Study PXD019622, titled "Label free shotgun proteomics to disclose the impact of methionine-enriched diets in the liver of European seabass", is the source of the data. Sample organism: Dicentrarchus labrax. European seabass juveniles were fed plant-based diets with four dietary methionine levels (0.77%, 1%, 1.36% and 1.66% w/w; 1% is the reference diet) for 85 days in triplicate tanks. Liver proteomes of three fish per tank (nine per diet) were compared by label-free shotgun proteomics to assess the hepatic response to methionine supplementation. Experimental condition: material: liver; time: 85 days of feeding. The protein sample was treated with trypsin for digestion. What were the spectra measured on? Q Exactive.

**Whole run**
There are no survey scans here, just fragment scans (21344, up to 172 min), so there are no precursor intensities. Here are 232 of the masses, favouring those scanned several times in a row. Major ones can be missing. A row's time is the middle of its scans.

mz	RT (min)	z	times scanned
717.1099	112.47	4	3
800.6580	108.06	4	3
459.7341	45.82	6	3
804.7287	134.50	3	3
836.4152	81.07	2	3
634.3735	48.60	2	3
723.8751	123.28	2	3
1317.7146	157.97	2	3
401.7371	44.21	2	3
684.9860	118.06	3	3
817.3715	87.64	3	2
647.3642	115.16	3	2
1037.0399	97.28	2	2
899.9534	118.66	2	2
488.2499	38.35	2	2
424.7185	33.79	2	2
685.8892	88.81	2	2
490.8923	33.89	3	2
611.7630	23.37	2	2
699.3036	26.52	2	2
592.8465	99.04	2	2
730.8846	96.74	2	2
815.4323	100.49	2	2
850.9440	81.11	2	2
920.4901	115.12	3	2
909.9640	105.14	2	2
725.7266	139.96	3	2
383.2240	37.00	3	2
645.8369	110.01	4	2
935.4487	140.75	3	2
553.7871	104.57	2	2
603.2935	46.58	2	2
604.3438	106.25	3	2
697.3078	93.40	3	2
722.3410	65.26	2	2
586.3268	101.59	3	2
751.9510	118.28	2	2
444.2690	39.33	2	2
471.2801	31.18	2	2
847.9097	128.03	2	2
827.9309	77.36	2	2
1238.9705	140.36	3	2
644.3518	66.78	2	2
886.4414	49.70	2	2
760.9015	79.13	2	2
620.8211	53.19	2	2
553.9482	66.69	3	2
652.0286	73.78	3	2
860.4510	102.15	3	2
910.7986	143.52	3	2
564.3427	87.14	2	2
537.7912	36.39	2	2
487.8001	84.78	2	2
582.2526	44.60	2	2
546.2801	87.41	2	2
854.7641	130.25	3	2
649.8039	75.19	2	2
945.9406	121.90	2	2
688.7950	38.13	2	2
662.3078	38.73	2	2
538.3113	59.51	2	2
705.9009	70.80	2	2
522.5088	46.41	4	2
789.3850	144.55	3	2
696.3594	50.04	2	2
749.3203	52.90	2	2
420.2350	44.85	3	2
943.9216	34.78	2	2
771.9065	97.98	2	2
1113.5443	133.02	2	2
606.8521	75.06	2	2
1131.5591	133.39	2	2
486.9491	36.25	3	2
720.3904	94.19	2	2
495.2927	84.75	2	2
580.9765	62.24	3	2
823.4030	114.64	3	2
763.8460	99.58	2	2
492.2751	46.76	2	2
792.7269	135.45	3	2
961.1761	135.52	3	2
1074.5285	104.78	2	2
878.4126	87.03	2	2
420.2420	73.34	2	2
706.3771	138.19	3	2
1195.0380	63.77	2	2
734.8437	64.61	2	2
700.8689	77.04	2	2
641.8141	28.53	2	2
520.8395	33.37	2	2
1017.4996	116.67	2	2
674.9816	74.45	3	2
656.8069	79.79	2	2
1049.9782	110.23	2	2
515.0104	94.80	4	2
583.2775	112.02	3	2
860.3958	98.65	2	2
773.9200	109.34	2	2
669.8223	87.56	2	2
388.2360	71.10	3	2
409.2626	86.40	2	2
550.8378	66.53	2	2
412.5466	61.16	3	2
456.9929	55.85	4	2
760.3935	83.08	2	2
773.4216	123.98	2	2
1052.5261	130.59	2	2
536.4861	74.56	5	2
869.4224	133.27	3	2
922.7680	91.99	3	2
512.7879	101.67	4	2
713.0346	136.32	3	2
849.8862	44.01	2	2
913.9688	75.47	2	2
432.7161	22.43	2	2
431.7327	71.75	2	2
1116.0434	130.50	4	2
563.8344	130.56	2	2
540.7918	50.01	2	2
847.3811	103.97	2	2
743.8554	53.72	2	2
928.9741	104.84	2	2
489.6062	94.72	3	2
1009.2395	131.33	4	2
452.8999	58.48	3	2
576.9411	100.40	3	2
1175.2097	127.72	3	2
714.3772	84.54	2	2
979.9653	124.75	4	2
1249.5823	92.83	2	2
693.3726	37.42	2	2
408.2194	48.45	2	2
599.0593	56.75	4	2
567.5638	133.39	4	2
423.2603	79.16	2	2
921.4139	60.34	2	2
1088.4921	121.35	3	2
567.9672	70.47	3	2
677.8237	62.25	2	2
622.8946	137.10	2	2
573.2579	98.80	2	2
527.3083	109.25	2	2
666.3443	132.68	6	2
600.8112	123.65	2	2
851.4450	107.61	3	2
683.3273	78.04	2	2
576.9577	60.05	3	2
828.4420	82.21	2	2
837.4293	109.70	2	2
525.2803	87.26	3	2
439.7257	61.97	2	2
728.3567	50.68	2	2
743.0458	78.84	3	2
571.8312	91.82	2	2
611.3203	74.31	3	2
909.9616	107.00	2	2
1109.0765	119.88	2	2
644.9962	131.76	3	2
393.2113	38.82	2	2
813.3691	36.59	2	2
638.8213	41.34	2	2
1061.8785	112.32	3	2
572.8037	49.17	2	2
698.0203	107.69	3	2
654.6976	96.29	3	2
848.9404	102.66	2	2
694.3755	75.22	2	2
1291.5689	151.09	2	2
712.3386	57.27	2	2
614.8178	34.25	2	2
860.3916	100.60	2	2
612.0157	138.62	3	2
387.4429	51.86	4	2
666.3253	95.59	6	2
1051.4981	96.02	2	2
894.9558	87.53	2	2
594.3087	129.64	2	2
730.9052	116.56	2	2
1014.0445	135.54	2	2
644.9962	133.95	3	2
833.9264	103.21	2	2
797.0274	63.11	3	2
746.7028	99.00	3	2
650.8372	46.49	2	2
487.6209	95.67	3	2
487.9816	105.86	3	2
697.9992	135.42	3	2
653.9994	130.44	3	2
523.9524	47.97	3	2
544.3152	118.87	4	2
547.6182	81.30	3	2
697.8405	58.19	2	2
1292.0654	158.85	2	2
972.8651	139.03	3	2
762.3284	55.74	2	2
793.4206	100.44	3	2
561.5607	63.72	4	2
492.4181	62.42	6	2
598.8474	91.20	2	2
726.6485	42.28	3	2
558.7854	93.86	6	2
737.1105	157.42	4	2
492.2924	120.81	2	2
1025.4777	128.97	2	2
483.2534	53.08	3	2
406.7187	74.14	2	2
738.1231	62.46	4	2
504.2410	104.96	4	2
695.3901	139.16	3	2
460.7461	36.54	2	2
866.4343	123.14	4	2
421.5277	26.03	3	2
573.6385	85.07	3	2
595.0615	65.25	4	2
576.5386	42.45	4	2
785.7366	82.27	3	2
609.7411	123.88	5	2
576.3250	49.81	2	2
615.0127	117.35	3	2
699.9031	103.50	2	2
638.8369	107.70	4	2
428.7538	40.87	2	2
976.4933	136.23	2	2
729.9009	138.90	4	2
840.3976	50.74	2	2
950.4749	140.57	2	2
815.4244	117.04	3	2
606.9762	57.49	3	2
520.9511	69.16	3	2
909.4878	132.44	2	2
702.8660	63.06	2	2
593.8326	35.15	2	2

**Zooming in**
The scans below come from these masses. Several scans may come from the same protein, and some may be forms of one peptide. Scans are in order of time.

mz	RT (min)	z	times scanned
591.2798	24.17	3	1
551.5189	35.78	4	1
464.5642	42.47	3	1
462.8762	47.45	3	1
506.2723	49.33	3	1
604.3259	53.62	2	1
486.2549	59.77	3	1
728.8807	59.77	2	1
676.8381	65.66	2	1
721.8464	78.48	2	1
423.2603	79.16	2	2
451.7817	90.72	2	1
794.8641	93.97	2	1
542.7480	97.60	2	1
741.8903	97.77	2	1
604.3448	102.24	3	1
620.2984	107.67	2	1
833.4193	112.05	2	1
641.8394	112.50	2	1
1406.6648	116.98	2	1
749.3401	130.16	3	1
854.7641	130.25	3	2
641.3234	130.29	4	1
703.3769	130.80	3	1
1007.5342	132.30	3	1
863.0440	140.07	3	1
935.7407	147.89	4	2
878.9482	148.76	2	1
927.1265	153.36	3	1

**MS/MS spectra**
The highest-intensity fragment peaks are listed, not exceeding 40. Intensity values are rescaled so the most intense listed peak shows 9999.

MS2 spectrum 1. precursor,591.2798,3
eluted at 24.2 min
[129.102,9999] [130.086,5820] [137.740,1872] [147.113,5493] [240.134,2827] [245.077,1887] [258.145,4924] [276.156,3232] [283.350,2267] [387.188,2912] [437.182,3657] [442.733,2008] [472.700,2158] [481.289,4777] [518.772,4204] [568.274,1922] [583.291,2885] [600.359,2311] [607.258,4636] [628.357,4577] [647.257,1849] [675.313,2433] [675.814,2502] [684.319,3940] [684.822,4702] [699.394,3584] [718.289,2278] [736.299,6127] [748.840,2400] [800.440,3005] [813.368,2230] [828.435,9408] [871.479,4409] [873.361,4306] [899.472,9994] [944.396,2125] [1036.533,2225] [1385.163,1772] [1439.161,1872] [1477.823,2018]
Fragment matches:
129.102,y1-H2O
899.472,b8
828.435,b7
736.299,y6
130.086,y1-NH3
147.113,y1
258.145,y2-H2O
481.289,b4
684.822,b12²⁺+i
607.258,y5
628.357,b5
871.479,a8
873.361,y7
518.772,b9²⁺
684.319,b12²⁺
437.182,y7²⁺
699.394,b6
276.156,y2
800.440,a7
387.188,y3-H2O
583.291,b10²⁺
675.814,b12-NH3²⁺
675.313,b12-H2O²⁺
748.840,b13²⁺
600.359,a5
718.289,y6-H2O
813.368,b14²⁺
1036.533,b9
472.700,y8²⁺
944.396,y8
245.077,internal-DE
Suggested sequence: RPLNFAEAHESDEEK (0.99)
From: Calpain, small subunit 1 b (capns1b, A0A8P4FZM4)

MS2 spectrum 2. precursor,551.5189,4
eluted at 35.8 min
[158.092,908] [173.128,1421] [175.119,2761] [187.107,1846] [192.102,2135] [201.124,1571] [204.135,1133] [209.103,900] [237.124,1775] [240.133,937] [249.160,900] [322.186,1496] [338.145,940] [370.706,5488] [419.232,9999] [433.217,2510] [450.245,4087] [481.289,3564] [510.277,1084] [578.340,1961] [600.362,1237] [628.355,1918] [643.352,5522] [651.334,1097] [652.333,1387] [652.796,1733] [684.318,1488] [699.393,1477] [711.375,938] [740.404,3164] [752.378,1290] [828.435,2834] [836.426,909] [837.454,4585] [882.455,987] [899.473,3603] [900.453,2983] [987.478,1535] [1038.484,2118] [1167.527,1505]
Relative to scan 1, the neutral mass is about 431.23 Da heavier. Recurring here: that scan's b4, b5, b6, b7, b8 and b12²⁺. Shifted by that mass, divided by the ion's charge: scan 1's y1 to 578.340 (y4 here), y5 to 1038.484 (y8 here), y6 to 1167.527 (y9 here), y7²⁺ to 652.796 (y10²⁺ here).
Fragment matches:
450.245,y3
899.473,b8
481.289,b4
828.435,b7
175.119,y1
433.217,y3-NH3
1038.484,y8
578.340,y4
628.355,b5
652.796,y10²⁺
1167.527,y9
322.186,y2
684.318,b12²⁺
699.393,b6
600.362,a5
338.145,internal-EAH
836.426,y6
158.092,y1-NH3
Suggested sequence: RPLNFAEAHESDEEKQFR (0.99)
From: Calpain, small subunit 1 b (capns1b, A0A8P4FZM4)

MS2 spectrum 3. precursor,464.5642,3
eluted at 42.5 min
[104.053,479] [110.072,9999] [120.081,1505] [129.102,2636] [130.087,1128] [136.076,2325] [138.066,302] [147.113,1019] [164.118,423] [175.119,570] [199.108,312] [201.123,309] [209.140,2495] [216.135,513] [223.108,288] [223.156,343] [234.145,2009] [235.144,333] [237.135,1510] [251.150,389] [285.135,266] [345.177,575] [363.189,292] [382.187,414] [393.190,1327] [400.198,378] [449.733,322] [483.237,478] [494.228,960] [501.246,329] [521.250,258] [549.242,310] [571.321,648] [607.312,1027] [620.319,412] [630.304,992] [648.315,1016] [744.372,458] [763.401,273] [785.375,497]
Fragment matches:
110.072,Imm-H
129.102,y1-H2O
209.140,a2
136.076,Imm-Y
234.145,y2
237.135,b2
120.081,Imm-F
393.190,b6²⁺
130.087,y1-NH3
607.312,y5
147.113,y1
648.315,b5
630.304,b5-H2O
494.228,y4
345.177,y3-H2O
216.135,y2-H2O
785.375,b6
104.053,Imm-M
483.237,b4-H2O
744.372,y6
382.187,b3-H2O
620.319,a5
251.150,internal-HI
400.198,b3
223.156,internal-HI-CO
501.246,b4
449.733,b7²⁺
549.242,internal-YTFH
363.189,y3
285.135,internal-FH
Suggested sequence: HVYTFHIMESK (0.99)
From: Phytanoyl-CoA dioxygenase domain-containing protein 1 (A0A8C4IE18)

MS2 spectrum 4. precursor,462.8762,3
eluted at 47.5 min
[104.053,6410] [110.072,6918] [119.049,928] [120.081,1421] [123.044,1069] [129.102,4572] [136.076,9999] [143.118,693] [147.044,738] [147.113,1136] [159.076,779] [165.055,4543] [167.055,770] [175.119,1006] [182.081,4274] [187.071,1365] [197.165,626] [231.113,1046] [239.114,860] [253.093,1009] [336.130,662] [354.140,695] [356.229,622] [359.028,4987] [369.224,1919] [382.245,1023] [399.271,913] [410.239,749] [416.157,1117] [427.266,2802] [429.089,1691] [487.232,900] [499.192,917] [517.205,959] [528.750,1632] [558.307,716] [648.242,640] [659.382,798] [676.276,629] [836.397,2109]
Fragment matches:
136.076,Imm-Y
110.072,Imm-H
104.053,Imm-M
182.081,y1
427.266,b4
836.397,b7
528.750,b9-H2O²⁺
416.157,internal-YDH
253.093,internal-DH
517.205,internal-YDHT
399.271,a4
487.232,b8²⁺
239.114,internal-HT
410.239,b4-NH3
558.307,b5
354.140,internal-DHT
336.130,internal-DHT-H2O
648.242,y5-H2O
356.229,b3
Suggested sequence: KLNAMYDHTMY (0.99)
From: Flavin-containing monooxygenase (LOC127350568, A0A8C4DID8)

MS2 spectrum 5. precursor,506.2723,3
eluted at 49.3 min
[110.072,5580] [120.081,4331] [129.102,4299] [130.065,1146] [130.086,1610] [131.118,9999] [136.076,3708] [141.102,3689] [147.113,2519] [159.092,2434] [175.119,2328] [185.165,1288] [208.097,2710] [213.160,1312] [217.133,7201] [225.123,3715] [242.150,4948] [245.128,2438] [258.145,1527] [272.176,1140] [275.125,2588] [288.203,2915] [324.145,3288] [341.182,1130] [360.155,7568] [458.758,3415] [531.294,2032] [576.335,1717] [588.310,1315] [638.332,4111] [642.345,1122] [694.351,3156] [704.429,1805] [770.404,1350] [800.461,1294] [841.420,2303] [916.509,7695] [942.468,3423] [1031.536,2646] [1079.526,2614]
Fragment matches:
916.509,y8
360.155,internal-PFD
242.150,b2
120.081,Imm-F
129.102,y1-H2O
638.332,y11²⁺
225.123,b2-NH3
458.758,y8²⁺
1031.536,y9
147.113,y1
704.429,y6
576.335,y5
130.086,y1-NH3
258.145,y2-NH3
341.182,internal-PDK
642.345,internal-PDKTSL
Suggested sequence: LQPFDPDKTSLQK (0.99)
From: Phenylalanine-4-hydroxylase (pah, A0A8C4NXA4)

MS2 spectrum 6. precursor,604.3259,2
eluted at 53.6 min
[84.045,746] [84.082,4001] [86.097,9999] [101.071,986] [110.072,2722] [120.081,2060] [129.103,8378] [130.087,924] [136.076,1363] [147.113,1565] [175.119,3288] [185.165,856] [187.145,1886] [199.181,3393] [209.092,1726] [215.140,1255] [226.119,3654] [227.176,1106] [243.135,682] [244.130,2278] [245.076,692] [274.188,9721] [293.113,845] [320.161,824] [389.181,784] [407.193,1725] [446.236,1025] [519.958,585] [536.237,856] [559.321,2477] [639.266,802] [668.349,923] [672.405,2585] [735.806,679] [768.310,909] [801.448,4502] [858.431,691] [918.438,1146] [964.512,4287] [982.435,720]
Fragment matches: -
Suggested sequence: not identified

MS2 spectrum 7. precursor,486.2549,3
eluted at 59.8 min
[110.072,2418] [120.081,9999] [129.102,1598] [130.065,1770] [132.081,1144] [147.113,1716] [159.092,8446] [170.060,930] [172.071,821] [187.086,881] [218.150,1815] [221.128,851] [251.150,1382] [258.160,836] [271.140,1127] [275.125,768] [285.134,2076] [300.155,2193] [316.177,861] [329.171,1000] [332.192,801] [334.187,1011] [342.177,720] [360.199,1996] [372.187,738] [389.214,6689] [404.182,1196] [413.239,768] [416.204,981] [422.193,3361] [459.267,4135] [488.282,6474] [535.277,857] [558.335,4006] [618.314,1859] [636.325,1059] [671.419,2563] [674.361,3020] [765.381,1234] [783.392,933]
Fragment matches:
120.081,Imm-F
159.092,Imm-W
389.214,y4
488.282,y5
422.193,b3
674.361,y6
110.072,Imm-H
285.134,b2
618.314,b5-H2O
218.150,y2
147.113,y1
129.102,y1-H2O
251.150,internal-HL
765.381,b6-H2O
404.182,b3-H2O
271.140,internal-VGN
636.325,b5
329.171,y6-NH3²⁺
783.392,b6
535.277,b4
172.071,internal-GN
332.192,y3
275.125,internal-HH
372.187,y4-NH3
342.177,internal-VGNA
Suggested sequence: FHHLTFWVGNAK (0.99)
From: 4-hydroxyphenylpyruvate dioxygenase (hpda, A0A8C4GVK9)

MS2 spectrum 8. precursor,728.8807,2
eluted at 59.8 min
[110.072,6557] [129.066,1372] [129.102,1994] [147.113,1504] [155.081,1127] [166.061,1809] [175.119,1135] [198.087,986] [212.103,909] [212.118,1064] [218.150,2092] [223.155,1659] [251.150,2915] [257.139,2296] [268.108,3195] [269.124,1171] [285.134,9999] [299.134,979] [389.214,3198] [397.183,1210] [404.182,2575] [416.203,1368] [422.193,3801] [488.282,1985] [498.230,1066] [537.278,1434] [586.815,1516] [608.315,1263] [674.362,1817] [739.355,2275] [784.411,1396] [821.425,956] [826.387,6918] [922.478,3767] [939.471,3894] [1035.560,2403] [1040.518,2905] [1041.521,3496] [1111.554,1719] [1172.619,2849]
The same neutral mass as scan 7, at another charge and at about the same time. The peaks in common include that scan's b2, b3, y1, y2, y4, y5 and y6.
Fragment matches:
285.134,b2
110.072,Imm-H
422.193,b3
922.478,y8
389.214,y4
251.150,internal-HL
1172.619,y10
404.182,b3-H2O
1035.560,y9
257.139,a2
218.150,y2
129.102,y1-H2O
488.282,y5
674.362,y6
223.155,internal-HL-CO
586.815,y10²⁺
147.113,y1
821.425,y7
Suggested sequence: FHHLTFWVGNAK (0.99)
From: 4-hydroxyphenylpyruvate dioxygenase (hpda, A0A8C4GVK9)

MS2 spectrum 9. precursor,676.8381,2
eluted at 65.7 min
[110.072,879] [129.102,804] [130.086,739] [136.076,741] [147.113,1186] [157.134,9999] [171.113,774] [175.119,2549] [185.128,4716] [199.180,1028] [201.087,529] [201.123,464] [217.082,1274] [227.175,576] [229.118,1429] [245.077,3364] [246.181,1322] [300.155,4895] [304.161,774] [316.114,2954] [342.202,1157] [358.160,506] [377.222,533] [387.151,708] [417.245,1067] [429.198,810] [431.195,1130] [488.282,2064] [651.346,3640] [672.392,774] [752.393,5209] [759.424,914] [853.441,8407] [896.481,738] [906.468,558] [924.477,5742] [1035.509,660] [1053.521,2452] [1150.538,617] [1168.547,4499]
Fragment matches:
157.134,a2
853.441,y7
924.477,y8
752.393,y6
300.155,b3
185.128,b2
1168.547,y10
651.346,y5
245.077,internal-DE
316.114,internal-DEA
175.119,y1
1053.521,y9
488.282,y4
229.118,internal-LD
217.082,internal-DE-CO
417.245,y3
429.198,b4
304.161,y2
136.076,Imm-Y
1035.509,y9-H2O
1150.538,y10-H2O
906.468,y8-H2O
201.087,internal-EA
358.160,internal-LDE
201.123,internal-LD-CO
Suggested sequence: ALDEATTYALER (0.99)
From: Medium-chain specific acyl-CoA dehydrogenase, mitochondrial (A0A8C4IVG0)

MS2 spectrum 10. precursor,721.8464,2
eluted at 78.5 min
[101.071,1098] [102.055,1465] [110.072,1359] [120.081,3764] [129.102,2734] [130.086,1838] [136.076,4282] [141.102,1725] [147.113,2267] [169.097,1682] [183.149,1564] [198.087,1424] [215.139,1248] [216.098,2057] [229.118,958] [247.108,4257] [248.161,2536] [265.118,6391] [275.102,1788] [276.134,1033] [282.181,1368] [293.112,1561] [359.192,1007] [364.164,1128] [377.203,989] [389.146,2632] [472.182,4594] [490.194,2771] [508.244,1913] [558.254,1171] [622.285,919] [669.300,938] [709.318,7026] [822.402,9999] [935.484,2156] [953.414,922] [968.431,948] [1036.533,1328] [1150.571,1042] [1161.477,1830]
Fragment matches:
822.402,y7
709.318,y6
265.118,a2
136.076,Imm-Y
490.194,b4-H2O
129.102,y1-H2O
389.146,b3-H2O
248.161,y2
147.113,y1
935.484,y8
216.098,internal-NT
508.244,y4
130.086,y1-NH3
275.102,b2-H2O
293.112,b2
102.055,a1
198.087,internal-NT-H2O
1036.533,y9
215.139,internal-TL
1150.571,y10
359.192,y3-H2O
377.203,y3
622.285,y5
Suggested sequence: EYNTLLSNMETK (0.99)
From: Angiotensin-converting enzyme (ace, A0A8C4INC1)

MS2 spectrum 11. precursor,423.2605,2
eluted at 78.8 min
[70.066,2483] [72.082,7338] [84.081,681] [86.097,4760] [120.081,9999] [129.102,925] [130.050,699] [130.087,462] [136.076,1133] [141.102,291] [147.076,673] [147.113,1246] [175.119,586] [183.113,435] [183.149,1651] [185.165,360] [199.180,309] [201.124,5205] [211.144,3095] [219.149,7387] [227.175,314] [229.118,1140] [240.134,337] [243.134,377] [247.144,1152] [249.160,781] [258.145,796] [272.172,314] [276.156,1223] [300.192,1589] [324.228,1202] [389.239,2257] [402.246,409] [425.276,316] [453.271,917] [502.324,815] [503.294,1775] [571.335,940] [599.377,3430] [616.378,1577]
Fragment matches:
120.081,Imm-F
219.149,a2
72.082,Imm-V
86.097,Imm-L/I
599.377,y5
211.144,internal-PL
70.066,Imm-P
389.239,y3
183.149,internal-PL-CO
300.192,y5²⁺
147.113,y1
276.156,y2
324.228,internal-PLL
247.144,b2
129.102,y1-H2O
453.271,internal-PLLE
502.324,y4
258.145,y2-H2O
84.081,Imm-K-NH3
130.087,y1-NH3
243.134,internal-LE
227.175,internal-LL
199.180,internal-LL-CO
Suggested sequence: VFPLLEK (0.99)
From: Phenylalanine-4-hydroxylase (pah, A0A8C4NXA4)

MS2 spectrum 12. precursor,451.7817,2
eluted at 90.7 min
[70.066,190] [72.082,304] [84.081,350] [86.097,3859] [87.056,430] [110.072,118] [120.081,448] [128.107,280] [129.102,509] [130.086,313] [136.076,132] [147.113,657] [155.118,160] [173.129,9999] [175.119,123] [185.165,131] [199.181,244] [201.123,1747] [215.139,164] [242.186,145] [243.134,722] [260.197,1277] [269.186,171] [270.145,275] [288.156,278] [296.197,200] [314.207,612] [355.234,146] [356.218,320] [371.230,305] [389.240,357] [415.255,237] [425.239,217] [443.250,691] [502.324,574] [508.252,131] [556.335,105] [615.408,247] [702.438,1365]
Fragment matches:
173.129,a2
86.097,Imm-L/I
201.123,b2
702.438,y6
260.197,y2
243.134,internal-LE
443.250,internal-SLLE
147.113,y1
314.207,internal-LSL
502.324,y4
129.102,y1-H2O
389.240,y3
84.081,Imm-K-NH3
356.218,internal-LLE
130.086,y1-NH3
371.230,y3-H2O
288.156,b3
270.145,b3-H2O
615.408,y5
296.197,internal-LSL-H2O
215.139,internal-LE-CO
242.186,y2-H2O
Suggested sequence: SLSLLELK (0.99)
From: Angiotensin-converting enzyme (ace, A0A8C4INC1)

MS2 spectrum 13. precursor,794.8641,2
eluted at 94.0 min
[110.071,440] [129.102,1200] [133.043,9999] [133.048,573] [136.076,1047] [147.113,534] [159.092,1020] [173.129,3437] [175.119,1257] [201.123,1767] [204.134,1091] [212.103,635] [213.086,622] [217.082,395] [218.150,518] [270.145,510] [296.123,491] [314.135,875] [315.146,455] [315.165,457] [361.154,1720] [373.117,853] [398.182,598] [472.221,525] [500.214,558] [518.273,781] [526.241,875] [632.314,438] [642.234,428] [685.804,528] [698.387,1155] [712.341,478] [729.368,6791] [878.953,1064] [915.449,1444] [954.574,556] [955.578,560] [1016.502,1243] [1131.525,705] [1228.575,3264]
Fragment matches:
133.043,Imm-C(cam)
729.368,y6
173.129,a2
1228.575,y10
201.123,b2
361.154,b3
915.449,y7
1016.502,y8
129.102,y1-H2O
204.134,y2
159.092,Imm-W
314.135,internal-PDT
526.241,internal-PNWQ
373.117,internal-C(cam)PD
518.273,y4
1131.525,y9
212.103,internal-PN
213.086,internal-PD
398.182,internal-WPN
500.214,internal-PDTW
147.113,y1
685.804,y11-H2O²⁺
296.123,internal-PDT-H2O
712.341,y6-NH3
315.165,y3-NH3
315.146,internal-WQ
632.314,y5
217.082,internal-DT
Suggested sequence: SLC(cam)PDTWPNWQGK (0.99)
From: Myosin Ic, paralog b (LOC127361914, A0A8C4EQU7)

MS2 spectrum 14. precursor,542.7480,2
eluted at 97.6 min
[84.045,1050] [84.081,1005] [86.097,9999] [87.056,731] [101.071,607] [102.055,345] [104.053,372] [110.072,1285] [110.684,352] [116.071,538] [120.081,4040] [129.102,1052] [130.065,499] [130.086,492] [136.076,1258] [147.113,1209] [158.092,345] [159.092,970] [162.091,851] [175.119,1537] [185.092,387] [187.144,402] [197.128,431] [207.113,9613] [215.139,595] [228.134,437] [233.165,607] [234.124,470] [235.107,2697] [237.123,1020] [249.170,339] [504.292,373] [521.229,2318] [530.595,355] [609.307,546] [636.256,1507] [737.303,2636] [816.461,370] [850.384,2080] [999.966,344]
Fragment matches:
86.097,Imm-L/I
207.113,a2
120.081,Imm-F
235.107,b2
737.303,y5
521.229,y3
850.384,y6
175.119,y1
636.256,y4
159.092,Imm-W
215.139,internal-LT
197.128,internal-LT-H2O
187.144,internal-LT-CO
158.092,y1-NH3
Suggested sequence: SFLTDWC(cam)R (0.99)
From: Large ribosomal subunit protein mL44 (A0A8C4DIH5)

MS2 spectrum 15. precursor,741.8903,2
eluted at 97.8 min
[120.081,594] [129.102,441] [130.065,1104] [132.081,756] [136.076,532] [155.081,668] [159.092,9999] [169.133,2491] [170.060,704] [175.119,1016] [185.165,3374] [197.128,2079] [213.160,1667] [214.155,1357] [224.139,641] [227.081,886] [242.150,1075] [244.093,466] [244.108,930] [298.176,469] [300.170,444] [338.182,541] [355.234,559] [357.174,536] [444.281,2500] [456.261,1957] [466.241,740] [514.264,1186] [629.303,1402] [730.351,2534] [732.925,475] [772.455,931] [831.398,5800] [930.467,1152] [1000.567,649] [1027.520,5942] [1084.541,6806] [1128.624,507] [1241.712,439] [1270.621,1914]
Fragment matches:
159.092,Imm-W
1084.541,y9
1027.520,y8
831.398,y6
185.165,a2
730.351,y5
169.133,internal-PV-CO
197.128,internal-PV
456.261,b4
1270.621,y10
213.160,b2
629.303,y4
514.264,y8²⁺
930.467,y7
175.119,y1
244.108,internal-WG
466.241,y3
155.081,internal-GP
338.182,y2
136.076,Imm-Y
298.176,internal-PVT
300.170,internal-LW
Suggested sequence: VLWGPVTTYQYR (0.99)
From: Flavin-containing monooxygenase (LOC127350568, A0A8C4DID8)
Probable co-eluting peptide: QLIQDISLQPSLK, charge 2, m/z 741.93; its peaks: b2 242.150, b3 355.234, y4 444.281, y7 772.455, y9 1000.567, y10 1128.624, y11 1241.712

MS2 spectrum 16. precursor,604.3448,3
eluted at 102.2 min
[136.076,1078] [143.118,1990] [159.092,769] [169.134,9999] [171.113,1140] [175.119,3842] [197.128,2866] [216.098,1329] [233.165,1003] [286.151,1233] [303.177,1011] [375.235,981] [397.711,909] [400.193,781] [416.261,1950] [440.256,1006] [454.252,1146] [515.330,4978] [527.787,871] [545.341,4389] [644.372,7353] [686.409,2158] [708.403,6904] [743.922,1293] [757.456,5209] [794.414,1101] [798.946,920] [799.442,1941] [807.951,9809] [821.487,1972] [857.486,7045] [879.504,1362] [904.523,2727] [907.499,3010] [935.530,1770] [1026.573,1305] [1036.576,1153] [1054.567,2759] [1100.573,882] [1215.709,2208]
Fragment matches:
169.134,a2
807.951,y13²⁺
644.372,y5
857.486,y14²⁺
757.456,y6
515.330,y4
175.119,y1
907.499,b8
197.128,b2
1054.567,b9
904.523,y7
1215.709,y10
686.409,y11²⁺
416.261,y3
799.442,y13-NH3²⁺
879.504,a8
1026.573,a9
743.922,y12²⁺
286.151,y2-NH3
454.252,b8²⁺
794.414,b7
303.177,y2
798.946,y13-H2O²⁺
397.711,b7²⁺
527.787,b9²⁺
400.193,internal-QDR
Suggested sequence: PVQDRPTLFLEVIQR (0.99)
From: 4-hydroxyphenylpyruvate dioxygenase (hpda, A0A8C4GVK9)

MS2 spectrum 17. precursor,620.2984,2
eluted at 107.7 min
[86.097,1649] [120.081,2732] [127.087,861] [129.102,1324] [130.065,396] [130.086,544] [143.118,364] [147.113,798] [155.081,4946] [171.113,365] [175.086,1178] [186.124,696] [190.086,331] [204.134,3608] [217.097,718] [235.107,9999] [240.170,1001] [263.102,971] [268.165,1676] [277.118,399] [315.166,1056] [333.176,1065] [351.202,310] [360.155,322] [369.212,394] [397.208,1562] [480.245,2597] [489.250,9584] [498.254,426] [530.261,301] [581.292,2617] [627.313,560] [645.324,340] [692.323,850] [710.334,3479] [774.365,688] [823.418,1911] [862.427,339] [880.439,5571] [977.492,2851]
Fragment matches:
235.107,a2
489.250,y9²⁺
880.439,y8
155.081,internal-PG
204.134,y2
710.334,y6
977.492,y9
120.081,Imm-F
581.292,y5
480.245,y4
823.418,y7
268.165,internal-PGI
86.097,Imm-L/I
397.208,internal-PGIE
129.102,y1-H2O
333.176,y3
315.166,y3-H2O
263.102,b2
127.087,internal-PG-CO
692.323,y6-H2O
147.113,y1
186.124,y2-H2O
130.086,y1-NH3
498.254,internal-PGIET
277.118,internal-FE
171.113,internal-GI
143.118,internal-GI-CO
645.324,internal-PGIETF
862.427,y8-H2O
360.155,b3
530.261,b5
Suggested sequence: DFPGIETFEGK (0.99)
From: Flavin-containing monooxygenase (LOC127350568, A0A8C4DID8)

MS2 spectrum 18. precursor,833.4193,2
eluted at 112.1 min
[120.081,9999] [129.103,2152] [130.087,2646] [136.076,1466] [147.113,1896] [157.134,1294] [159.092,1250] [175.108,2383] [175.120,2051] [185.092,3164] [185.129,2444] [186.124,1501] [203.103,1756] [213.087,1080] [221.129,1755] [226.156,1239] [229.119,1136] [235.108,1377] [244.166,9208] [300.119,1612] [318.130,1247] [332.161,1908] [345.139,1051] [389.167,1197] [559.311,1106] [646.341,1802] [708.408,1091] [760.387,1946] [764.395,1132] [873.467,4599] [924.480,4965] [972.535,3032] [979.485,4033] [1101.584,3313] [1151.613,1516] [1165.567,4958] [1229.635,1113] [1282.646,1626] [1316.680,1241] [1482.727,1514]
Fragment matches:
120.081,Imm-F
244.166,y2
873.467,y8
1101.584,y10
185.092,b2-H2O
972.535,y9
130.087,y1-NH3
175.108,a2
129.103,y1-H2O
760.387,y7
332.161,b3-H2O
147.113,y1
646.341,y6
203.103,b2
300.119,internal-SDP
235.108,internal-FS
1316.680,y12
226.156,y2-H2O
229.119,internal-EV
1229.635,y11
559.311,y5
213.087,internal-DP
345.139,internal-SQE
Suggested sequence: TTFSQEVLNSLSDPK (0.99)
From: Angiotensin-converting enzyme (ace, A0A8C4INC1)

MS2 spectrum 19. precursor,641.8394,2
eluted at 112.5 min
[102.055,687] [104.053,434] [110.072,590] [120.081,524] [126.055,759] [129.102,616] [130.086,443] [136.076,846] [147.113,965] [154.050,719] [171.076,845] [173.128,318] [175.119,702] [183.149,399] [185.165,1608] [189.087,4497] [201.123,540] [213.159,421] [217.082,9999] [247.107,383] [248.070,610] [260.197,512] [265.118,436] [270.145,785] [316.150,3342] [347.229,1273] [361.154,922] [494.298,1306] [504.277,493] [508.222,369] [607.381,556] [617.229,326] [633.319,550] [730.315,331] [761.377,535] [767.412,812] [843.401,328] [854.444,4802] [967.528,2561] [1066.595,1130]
Fragment matches:
217.082,b2
854.444,y7
189.087,a2
316.150,b3
967.528,y8
185.165,internal-VI-CO
494.298,y4
347.229,y3
1066.595,y9
147.113,y1
361.154,internal-ISC(cam)
767.412,y6
102.055,Imm-E
129.102,y1-H2O
248.070,internal-SC(cam)
607.381,y5
201.123,internal-IS
120.081,Imm-F
260.197,y2
130.086,y1-NH3
213.159,internal-VI
508.222,internal-SC(cam)IF
173.128,internal-IS-CO
Suggested sequence: SEVISC(cam)IFSLK (0.99)
From: Phenylalanine-4-hydroxylase (pah, A0A8C4NXA4)

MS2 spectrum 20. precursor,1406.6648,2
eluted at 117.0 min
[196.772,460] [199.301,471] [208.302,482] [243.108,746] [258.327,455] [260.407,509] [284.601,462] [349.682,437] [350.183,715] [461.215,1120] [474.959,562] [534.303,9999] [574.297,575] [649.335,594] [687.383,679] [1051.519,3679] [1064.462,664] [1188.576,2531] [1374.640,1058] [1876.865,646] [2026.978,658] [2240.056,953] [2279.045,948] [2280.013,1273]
Fragment matches:
534.303,y4
1051.519,y9
1188.576,y10
461.215,b4
1374.640,y12
2279.045,b21
243.108,internal-NQ
687.383,b6
649.335,y5
574.297,b5
Suggested sequence: FANQILSYGSELDADHPGFTDPVYR (0.90)
From: Phenylalanine-4-hydroxylase (pah, A0A8C4NXA4)

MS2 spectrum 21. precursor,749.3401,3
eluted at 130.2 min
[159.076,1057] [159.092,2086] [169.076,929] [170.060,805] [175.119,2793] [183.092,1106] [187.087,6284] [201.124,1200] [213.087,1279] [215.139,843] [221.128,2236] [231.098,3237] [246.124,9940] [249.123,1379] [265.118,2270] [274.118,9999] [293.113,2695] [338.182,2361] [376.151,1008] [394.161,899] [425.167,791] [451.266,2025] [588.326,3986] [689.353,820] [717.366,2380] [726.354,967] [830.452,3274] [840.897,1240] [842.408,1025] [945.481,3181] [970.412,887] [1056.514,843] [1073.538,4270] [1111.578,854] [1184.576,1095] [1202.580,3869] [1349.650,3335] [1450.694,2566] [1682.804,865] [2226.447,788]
Fragment matches:
274.118,b2
246.124,a2
1073.538,y8
588.326,y4
1202.580,y9
1349.650,y10
830.452,y6
231.098,internal-ET
945.481,y7
175.119,y1
293.113,internal-YE
1450.694,y11
717.366,y5
338.182,y2
265.118,internal-YE-CO
221.128,internal-TF-CO
159.092,Imm-W
451.266,y3
249.123,internal-TF
213.087,internal-ET-H2O
840.897,y13²⁺
1184.576,y9-H2O
376.151,internal-YET-H2O
394.161,internal-YET
1056.514,y8-NH3
Suggested sequence: SWYETETFEQDLEHLYR (0.98)
From: Angiotensin-converting enzyme (ace, A0A8C4INC1)

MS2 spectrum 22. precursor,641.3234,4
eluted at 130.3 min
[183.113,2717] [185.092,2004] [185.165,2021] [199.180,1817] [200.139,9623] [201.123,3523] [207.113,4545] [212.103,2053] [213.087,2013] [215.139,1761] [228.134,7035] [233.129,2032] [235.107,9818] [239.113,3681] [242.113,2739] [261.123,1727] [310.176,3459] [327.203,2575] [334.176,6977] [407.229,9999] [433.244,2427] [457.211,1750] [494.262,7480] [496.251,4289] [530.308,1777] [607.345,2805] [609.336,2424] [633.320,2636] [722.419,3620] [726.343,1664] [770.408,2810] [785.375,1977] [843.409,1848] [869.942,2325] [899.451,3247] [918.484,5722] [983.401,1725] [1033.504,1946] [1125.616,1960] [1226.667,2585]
Fragment matches:
407.229,y3
235.107,b2
200.139,internal-VQ-CO
494.262,y4
228.134,internal-VQ
334.176,b3
207.113,a2
239.113,internal-TH
201.123,internal-LS
310.176,y2
899.451,y7
770.408,y6
607.345,y5
183.113,internal-LS-H2O
1226.667,y10
327.203,internal-VVQ
433.244,b4
233.129,internal-PY-CO
185.092,internal-SP
1125.616,y9
215.139,internal-TL
261.123,internal-PY
Suggested sequence: YAVVQTYGDTTHTLIEYLSPYK (0.99)
From: 4-hydroxyphenylpyruvate dioxygenase (hpda, A0A8C4GVK9)

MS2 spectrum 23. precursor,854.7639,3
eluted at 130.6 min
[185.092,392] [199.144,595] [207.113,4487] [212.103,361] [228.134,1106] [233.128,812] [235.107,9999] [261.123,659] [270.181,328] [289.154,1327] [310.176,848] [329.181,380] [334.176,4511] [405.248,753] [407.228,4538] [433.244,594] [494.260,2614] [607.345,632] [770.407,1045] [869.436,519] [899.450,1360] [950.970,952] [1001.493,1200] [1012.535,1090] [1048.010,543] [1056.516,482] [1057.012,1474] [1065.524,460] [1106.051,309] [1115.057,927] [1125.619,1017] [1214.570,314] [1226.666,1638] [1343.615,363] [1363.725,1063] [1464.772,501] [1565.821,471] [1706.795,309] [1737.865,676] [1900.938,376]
Same neutral mass as scan 22, in a different charge state and at about the same time. Recurring here: scan 22's y2, y3, y4, y5, y6, y7, y9 and y10.
Fragment matches:
235.107,b2
407.228,y3
334.176,b3
207.113,a2
494.260,y4
1226.666,y10
1057.012,y18-NH3²⁺
899.450,y7
1001.493,y17²⁺
228.134,internal-VQ
1012.535,y8
1363.725,y11
770.407,y6
1125.619,y9
950.970,y16²⁺
1115.057,y19²⁺
310.176,y2
233.128,internal-PY-CO
405.248,a4
1737.865,y15
261.123,internal-PY
607.345,y5
199.144,internal-VV
433.244,b4
869.436,y15²⁺
1464.772,y12
1056.516,y18-H2O²⁺
1565.821,y13
1065.524,y18²⁺
185.092,internal-SP
329.181,internal-VQT
1900.938,y16
270.181,internal-AVV
1106.051,y19-H2O²⁺
Suggested sequence: YAVVQTYGDTTHTLIEYLSPYK (0.99)
From: 4-hydroxyphenylpyruvate dioxygenase (hpda, A0A8C4GVK9)

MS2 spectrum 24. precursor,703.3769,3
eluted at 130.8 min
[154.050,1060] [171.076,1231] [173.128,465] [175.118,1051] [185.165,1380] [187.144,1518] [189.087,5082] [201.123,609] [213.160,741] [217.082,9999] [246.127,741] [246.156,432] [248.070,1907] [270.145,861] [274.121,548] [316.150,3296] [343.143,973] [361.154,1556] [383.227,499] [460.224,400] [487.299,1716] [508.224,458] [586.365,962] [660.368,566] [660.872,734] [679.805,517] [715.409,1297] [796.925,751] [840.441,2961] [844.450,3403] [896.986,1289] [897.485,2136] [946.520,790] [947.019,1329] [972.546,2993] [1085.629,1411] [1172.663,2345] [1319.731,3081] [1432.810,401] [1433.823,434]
Relative to scan 19, the neutral mass is about 825.44 Da heavier. Recurring here: scan 19's b2 and b3. Shifted by that mass: scan 19's y1 to 972.546 (y9 here), y2 to 1085.629 (y10 here), y3 to 1172.663 (y11 here), y4 to 1319.731 (y12 here), y5 to 1432.810 (y13 here).
Fragment matches:
217.082,b2
189.087,a2
844.450,y8
316.150,b3
1319.731,y12
972.546,y9
840.441,y15²⁺
1172.663,y11
897.485,y16²⁺+i
248.070,internal-SC(cam)
487.299,y5
361.154,internal-ISC(cam)
1085.629,y10
185.165,internal-VI-CO
947.019,y17²⁺+i
715.409,y7
896.986,y16²⁺
175.118,y1
343.143,internal-ISC(cam)-H2O
586.365,y6
946.520,y17²⁺
796.925,y14²⁺
213.160,internal-VI
246.127,internal-C(cam)I-CO
660.872,y12²⁺+i
201.123,internal-IS
660.368,y12²⁺
274.121,internal-C(cam)I
173.128,internal-IS-CO
508.224,internal-SC(cam)IF
1433.823,y13+i
246.156,y2
1432.810,y13
460.224,internal-VISC(cam)
Suggested sequence: SEVISC(cam)IFSLKEEVGALAR (0.99)
From: Phenylalanine-4-hydroxylase (pah, A0A8C4NXA4)

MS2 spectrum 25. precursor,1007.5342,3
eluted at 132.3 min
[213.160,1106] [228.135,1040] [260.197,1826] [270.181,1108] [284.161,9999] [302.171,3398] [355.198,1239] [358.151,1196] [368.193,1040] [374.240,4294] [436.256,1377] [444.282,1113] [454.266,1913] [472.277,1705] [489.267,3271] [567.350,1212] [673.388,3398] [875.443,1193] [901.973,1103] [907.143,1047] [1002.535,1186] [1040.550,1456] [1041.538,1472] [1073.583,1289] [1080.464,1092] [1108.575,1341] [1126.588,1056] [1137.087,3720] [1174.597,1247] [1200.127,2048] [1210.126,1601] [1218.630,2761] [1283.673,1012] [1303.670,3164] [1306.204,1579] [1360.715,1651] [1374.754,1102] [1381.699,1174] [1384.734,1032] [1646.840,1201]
Fragment matches:
284.161,b3-H2O
374.240,y3
1137.087,y20²⁺
302.171,b3
673.388,y6
489.267,y4
1303.670,y23²⁺
454.266,b5-H2O
260.197,y2
472.277,b5
1210.126,b22²⁺
1108.575,y19²⁺
1073.583,b19²⁺
1174.597,b21²⁺
567.350,b6-H2O
1646.840,y15
358.151,internal-YGH
875.443,y8
444.282,a5
270.181,internal-VLG
213.160,internal-VL
901.973,y16²⁺
1374.754,b12
907.143,y24³⁺
228.135,internal-QV
Suggested sequence: TTVLGLYGHYIRPQVGNYLSDAIDNIK (0.99)
From: Apolipoprotein A-II (apoa2, A0A8C4DAE6)

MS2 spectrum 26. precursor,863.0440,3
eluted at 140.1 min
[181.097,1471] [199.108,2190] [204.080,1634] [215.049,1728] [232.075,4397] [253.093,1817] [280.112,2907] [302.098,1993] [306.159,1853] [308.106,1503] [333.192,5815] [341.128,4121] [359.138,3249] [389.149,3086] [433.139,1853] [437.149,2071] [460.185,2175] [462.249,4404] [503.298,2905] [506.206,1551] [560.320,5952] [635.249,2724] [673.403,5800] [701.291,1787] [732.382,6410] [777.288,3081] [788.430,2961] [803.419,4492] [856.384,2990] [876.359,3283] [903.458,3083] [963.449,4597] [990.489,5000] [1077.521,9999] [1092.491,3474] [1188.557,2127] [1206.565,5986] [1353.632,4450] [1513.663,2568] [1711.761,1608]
Fragment matches:
1077.521,y10
1206.565,y11
560.320,y5
333.192,y2
673.403,y6
990.489,y9
1353.632,y12
232.075,b2
341.128,internal-PTC(cam)-H2O
876.359,b8
359.138,internal-PTC(cam)
389.149,internal-C(cam)LD
903.458,y8
777.288,b7
856.384,y15²⁺
788.430,y7
280.112,internal-C(cam)F-CO
503.298,y4
635.249,internal-PTC(cam)FE
1513.663,y13
199.108,internal-PT
460.185,b4
1188.557,y11-H2O
437.149,internal-C(cam)FE
302.098,internal-DEG
433.139,internal-DEGM
204.080,a2
1711.761,y15
506.206,internal-PTC(cam)F
308.106,internal-C(cam)F
181.097,internal-PT-H2O
Suggested sequence: AC(cam)LDEGMVPTC(cam)FESSDDLGGLWK (0.99)
From: Flavin-containing monooxygenase (LOC127350568, A0A8C4DID8)

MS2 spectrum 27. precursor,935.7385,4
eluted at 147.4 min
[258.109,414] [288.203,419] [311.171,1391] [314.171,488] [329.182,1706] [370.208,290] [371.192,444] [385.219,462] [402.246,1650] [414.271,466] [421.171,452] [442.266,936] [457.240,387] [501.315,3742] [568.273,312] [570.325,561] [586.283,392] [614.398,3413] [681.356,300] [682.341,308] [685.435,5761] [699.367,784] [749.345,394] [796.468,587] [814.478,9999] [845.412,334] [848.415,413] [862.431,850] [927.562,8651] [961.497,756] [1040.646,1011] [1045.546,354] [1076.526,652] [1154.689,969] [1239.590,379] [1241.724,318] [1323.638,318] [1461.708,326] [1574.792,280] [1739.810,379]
Fragment matches:
814.478,y7
927.562,y8
685.435,y6
501.315,y4
614.398,y5
329.182,b3
402.246,y3
311.171,b3-H2O
1040.646,y9
1154.689,y10
442.266,b4
862.431,b7
699.367,b6
961.497,b8
1076.526,b9
796.468,y7-H2O
570.325,b5
314.171,internal-IEA
414.271,a4
385.219,y3-NH3
421.171,internal-QEY
371.192,internal-IQE
288.203,y2
258.109,internal-QE
457.240,internal-SQIQ
1239.590,b10
845.412,b7-NH3
1241.724,y11
682.341,b6-NH3
681.356,b6-H2O
370.208,internal-QIQ
Suggested sequence: ISQIQEYVDYN(deam)GGPGVQHIALNTSNIIEAIVNLR (0.70); alternatively ISQIQEYVDYNGGPGVQHIALN(deam)TSNIIEAIVNLR (0.10)
From: 4-hydroxyphenylpyruvate dioxygenase (hpda, A0A8C4GVK9), if the peptide is right

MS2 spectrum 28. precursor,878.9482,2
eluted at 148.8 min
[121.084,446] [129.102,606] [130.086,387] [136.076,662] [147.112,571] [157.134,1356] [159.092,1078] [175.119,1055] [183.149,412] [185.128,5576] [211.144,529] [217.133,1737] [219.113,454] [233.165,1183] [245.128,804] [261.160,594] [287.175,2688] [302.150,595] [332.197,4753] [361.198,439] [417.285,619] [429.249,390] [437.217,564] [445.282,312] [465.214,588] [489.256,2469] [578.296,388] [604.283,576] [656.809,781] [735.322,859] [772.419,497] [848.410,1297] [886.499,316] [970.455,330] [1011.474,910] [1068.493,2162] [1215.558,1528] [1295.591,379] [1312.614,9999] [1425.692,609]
Fragment matches:
1312.614,y10
185.128,b2
332.197,b3
489.256,y3
1068.493,y8
217.133,internal-PF-CO
1215.558,y9
157.134,a2
848.410,y6
233.165,internal-FL-CO
159.092,Imm-W
175.119,y1
1011.474,y7
735.322,y5
245.128,internal-PF
656.809,y10²⁺
136.076,Imm-Y
417.285,a4
1425.692,y11
302.150,internal-PFG
261.160,internal-FL
465.214,internal-PFGY
604.283,y4
211.144,internal-LP
219.113,internal-AF
361.198,y2
183.149,internal-LP-CO
429.249,internal-AFLP
578.296,internal-PFGYL
1295.591,y10-NH3
445.282,b4
Suggested sequence: IAFLPFGYLMDQWR (0.99)
From: Angiotensin-converting enzyme (ace, A0A8C4INC1)

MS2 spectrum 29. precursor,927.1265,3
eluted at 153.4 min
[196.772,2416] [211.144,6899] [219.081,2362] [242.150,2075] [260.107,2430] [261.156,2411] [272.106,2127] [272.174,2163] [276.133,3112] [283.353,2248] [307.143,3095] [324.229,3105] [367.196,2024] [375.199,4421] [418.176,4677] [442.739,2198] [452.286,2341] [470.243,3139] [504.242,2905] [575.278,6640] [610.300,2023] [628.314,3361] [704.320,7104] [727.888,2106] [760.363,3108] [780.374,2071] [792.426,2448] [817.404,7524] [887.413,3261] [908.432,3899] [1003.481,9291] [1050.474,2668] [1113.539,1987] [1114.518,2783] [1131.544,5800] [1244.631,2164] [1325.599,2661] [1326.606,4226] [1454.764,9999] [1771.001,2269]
Fragment matches:
1454.764,y12
1003.481,y8
817.404,y7
704.320,y6
211.144,internal-PL
575.278,y5
1131.544,y9
418.176,b4
375.199,y3
1326.606,b11+i
628.314,b6
887.413,b8
470.243,internal-QPLM
276.133,internal-FQ
324.229,internal-PLI
504.242,y4
1114.518,y9-NH3
1050.474,b9
1325.599,b11
260.107,internal-MQ
261.156,y2
219.081,b2
452.286,internal-QPLI
1244.631,y10
272.106,b3-H2O
727.888,y12²⁺
242.150,internal-IQ
780.374,internal-PLMQYF
610.300,b6-H2O
1113.539,y9-H2O
Suggested sequence: MSAQPLMQYFQPLIQWLEAENNK (0.99)
From: Angiotensin-converting enzyme (ace, A0A8C4INC1)

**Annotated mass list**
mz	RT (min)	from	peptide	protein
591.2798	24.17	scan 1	RPLNFAEAHESDEEK	capns1b
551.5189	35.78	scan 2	RPLNFAEAHESDEEKQFR	capns1b
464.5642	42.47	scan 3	HVYTFHIMESK	Phytanoyl-CoA dioxygenase domain-containing protein 1 (A0A8C4IE18)
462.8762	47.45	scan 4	KLNAMYDHTMY	Flavin-containing monooxygenase (A0A8C4DID8)
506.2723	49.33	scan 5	LQPFDPDKTSLQK	pah
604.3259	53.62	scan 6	not assigned	-
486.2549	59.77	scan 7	FHHLTFWVGNAK	hpda
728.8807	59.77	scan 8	FHHLTFWVGNAK	hpda
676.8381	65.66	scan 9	ALDEATTYALER	Medium-chain specific acyl-CoA dehydrogenase, mitochondrial (A0A8C4IVG0)
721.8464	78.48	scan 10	EYNTLLSNMETK	ace
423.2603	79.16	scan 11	VFPLLEK	pah
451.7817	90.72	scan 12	SLSLLELK	ace
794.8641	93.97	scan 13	SLC(cam)PDTWPNWQGK	Myosin Ic, paralog b (A0A8C4EQU7)
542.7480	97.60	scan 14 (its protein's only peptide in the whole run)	SFLTDWC(cam)R	Large ribosomal subunit protein mL44 (A0A8C4DIH5) (rests on one peptide)
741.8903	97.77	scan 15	VLWGPVTTYQYR	Flavin-containing monooxygenase (A0A8C4DID8)
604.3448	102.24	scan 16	PVQDRPTLFLEVIQR	hpda
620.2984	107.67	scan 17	DFPGIETFEGK	Flavin-containing monooxygenase (A0A8C4DID8)
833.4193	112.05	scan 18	TTFSQEVLNSLSDPK	ace
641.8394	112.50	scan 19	SEVISC(cam)IFSLK	pah
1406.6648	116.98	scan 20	FANQILSYGSELDADHPGFTDPVYR	pah
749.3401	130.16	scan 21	SWYETETFEQDLEHLYR	ace
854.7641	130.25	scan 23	YAVVQTYGDTTHTLIEYLSPYK	hpda
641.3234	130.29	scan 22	YAVVQTYGDTTHTLIEYLSPYK	hpda
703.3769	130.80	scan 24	SEVISC(cam)IFSLKEEVGALAR	pah
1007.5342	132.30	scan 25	TTVLGLYGHYIRPQVGNYLSDAIDNIK	apoa2
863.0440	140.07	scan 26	AC(cam)LDEGMVPTC(cam)FESSDDLGGLWK	Flavin-containing monooxygenase (A0A8C4DID8)
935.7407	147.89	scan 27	ISQIQEYVDYN(deam)GGPGVQHIALNTSNIIEAIVNLR (uncertain)	hpda, if the peptide is right
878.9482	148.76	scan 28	IAFLPFGYLMDQWR	ace
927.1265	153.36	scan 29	MSAQPLMQYFQPLIQWLEAENNK	ace

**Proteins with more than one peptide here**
- Scans 1 and 2: 2 peptides of Calpain, small subunit 1 b (capns1b, A0A8P4FZM4). These scans cover residues 33-50 of its 216 residues.
- Scans 4, 15, 17 and 26: 4 peptides of Flavin-containing monooxygenase (LOC127350568, A0A8C4DID8). These scans cover residues 20-42, 160-170, 260-270 and 464-475 of its 553 residues.
- Scans 5, 11, 19, 20 and 24: 5 peptides of Phenylalanine-4-hydroxylase (pah, A0A8C4NXA4). These scans cover residues 40-58, 139-163, 217-223 and 372-384 of its 460 residues.
- Scans 7, 8, 16, 22 and 23: 3 peptides of 4-hydroxyphenylpyruvate dioxygenase (hpda, A0A8C4GVK9). These scans cover residues 19-30, 133-154 and 340-354 of its 398 residues. Scan 27 may belong here too.
- Scans 10, 12, 18, 21, 28 and 29: 6 peptides of Angiotensin-converting enzyme (ace, A0A8C4INC1). These scans cover residues 146-160, 271-287, 778-789, 1099-1112, 1231-1253 and 1325-1332 of its 1339 residues.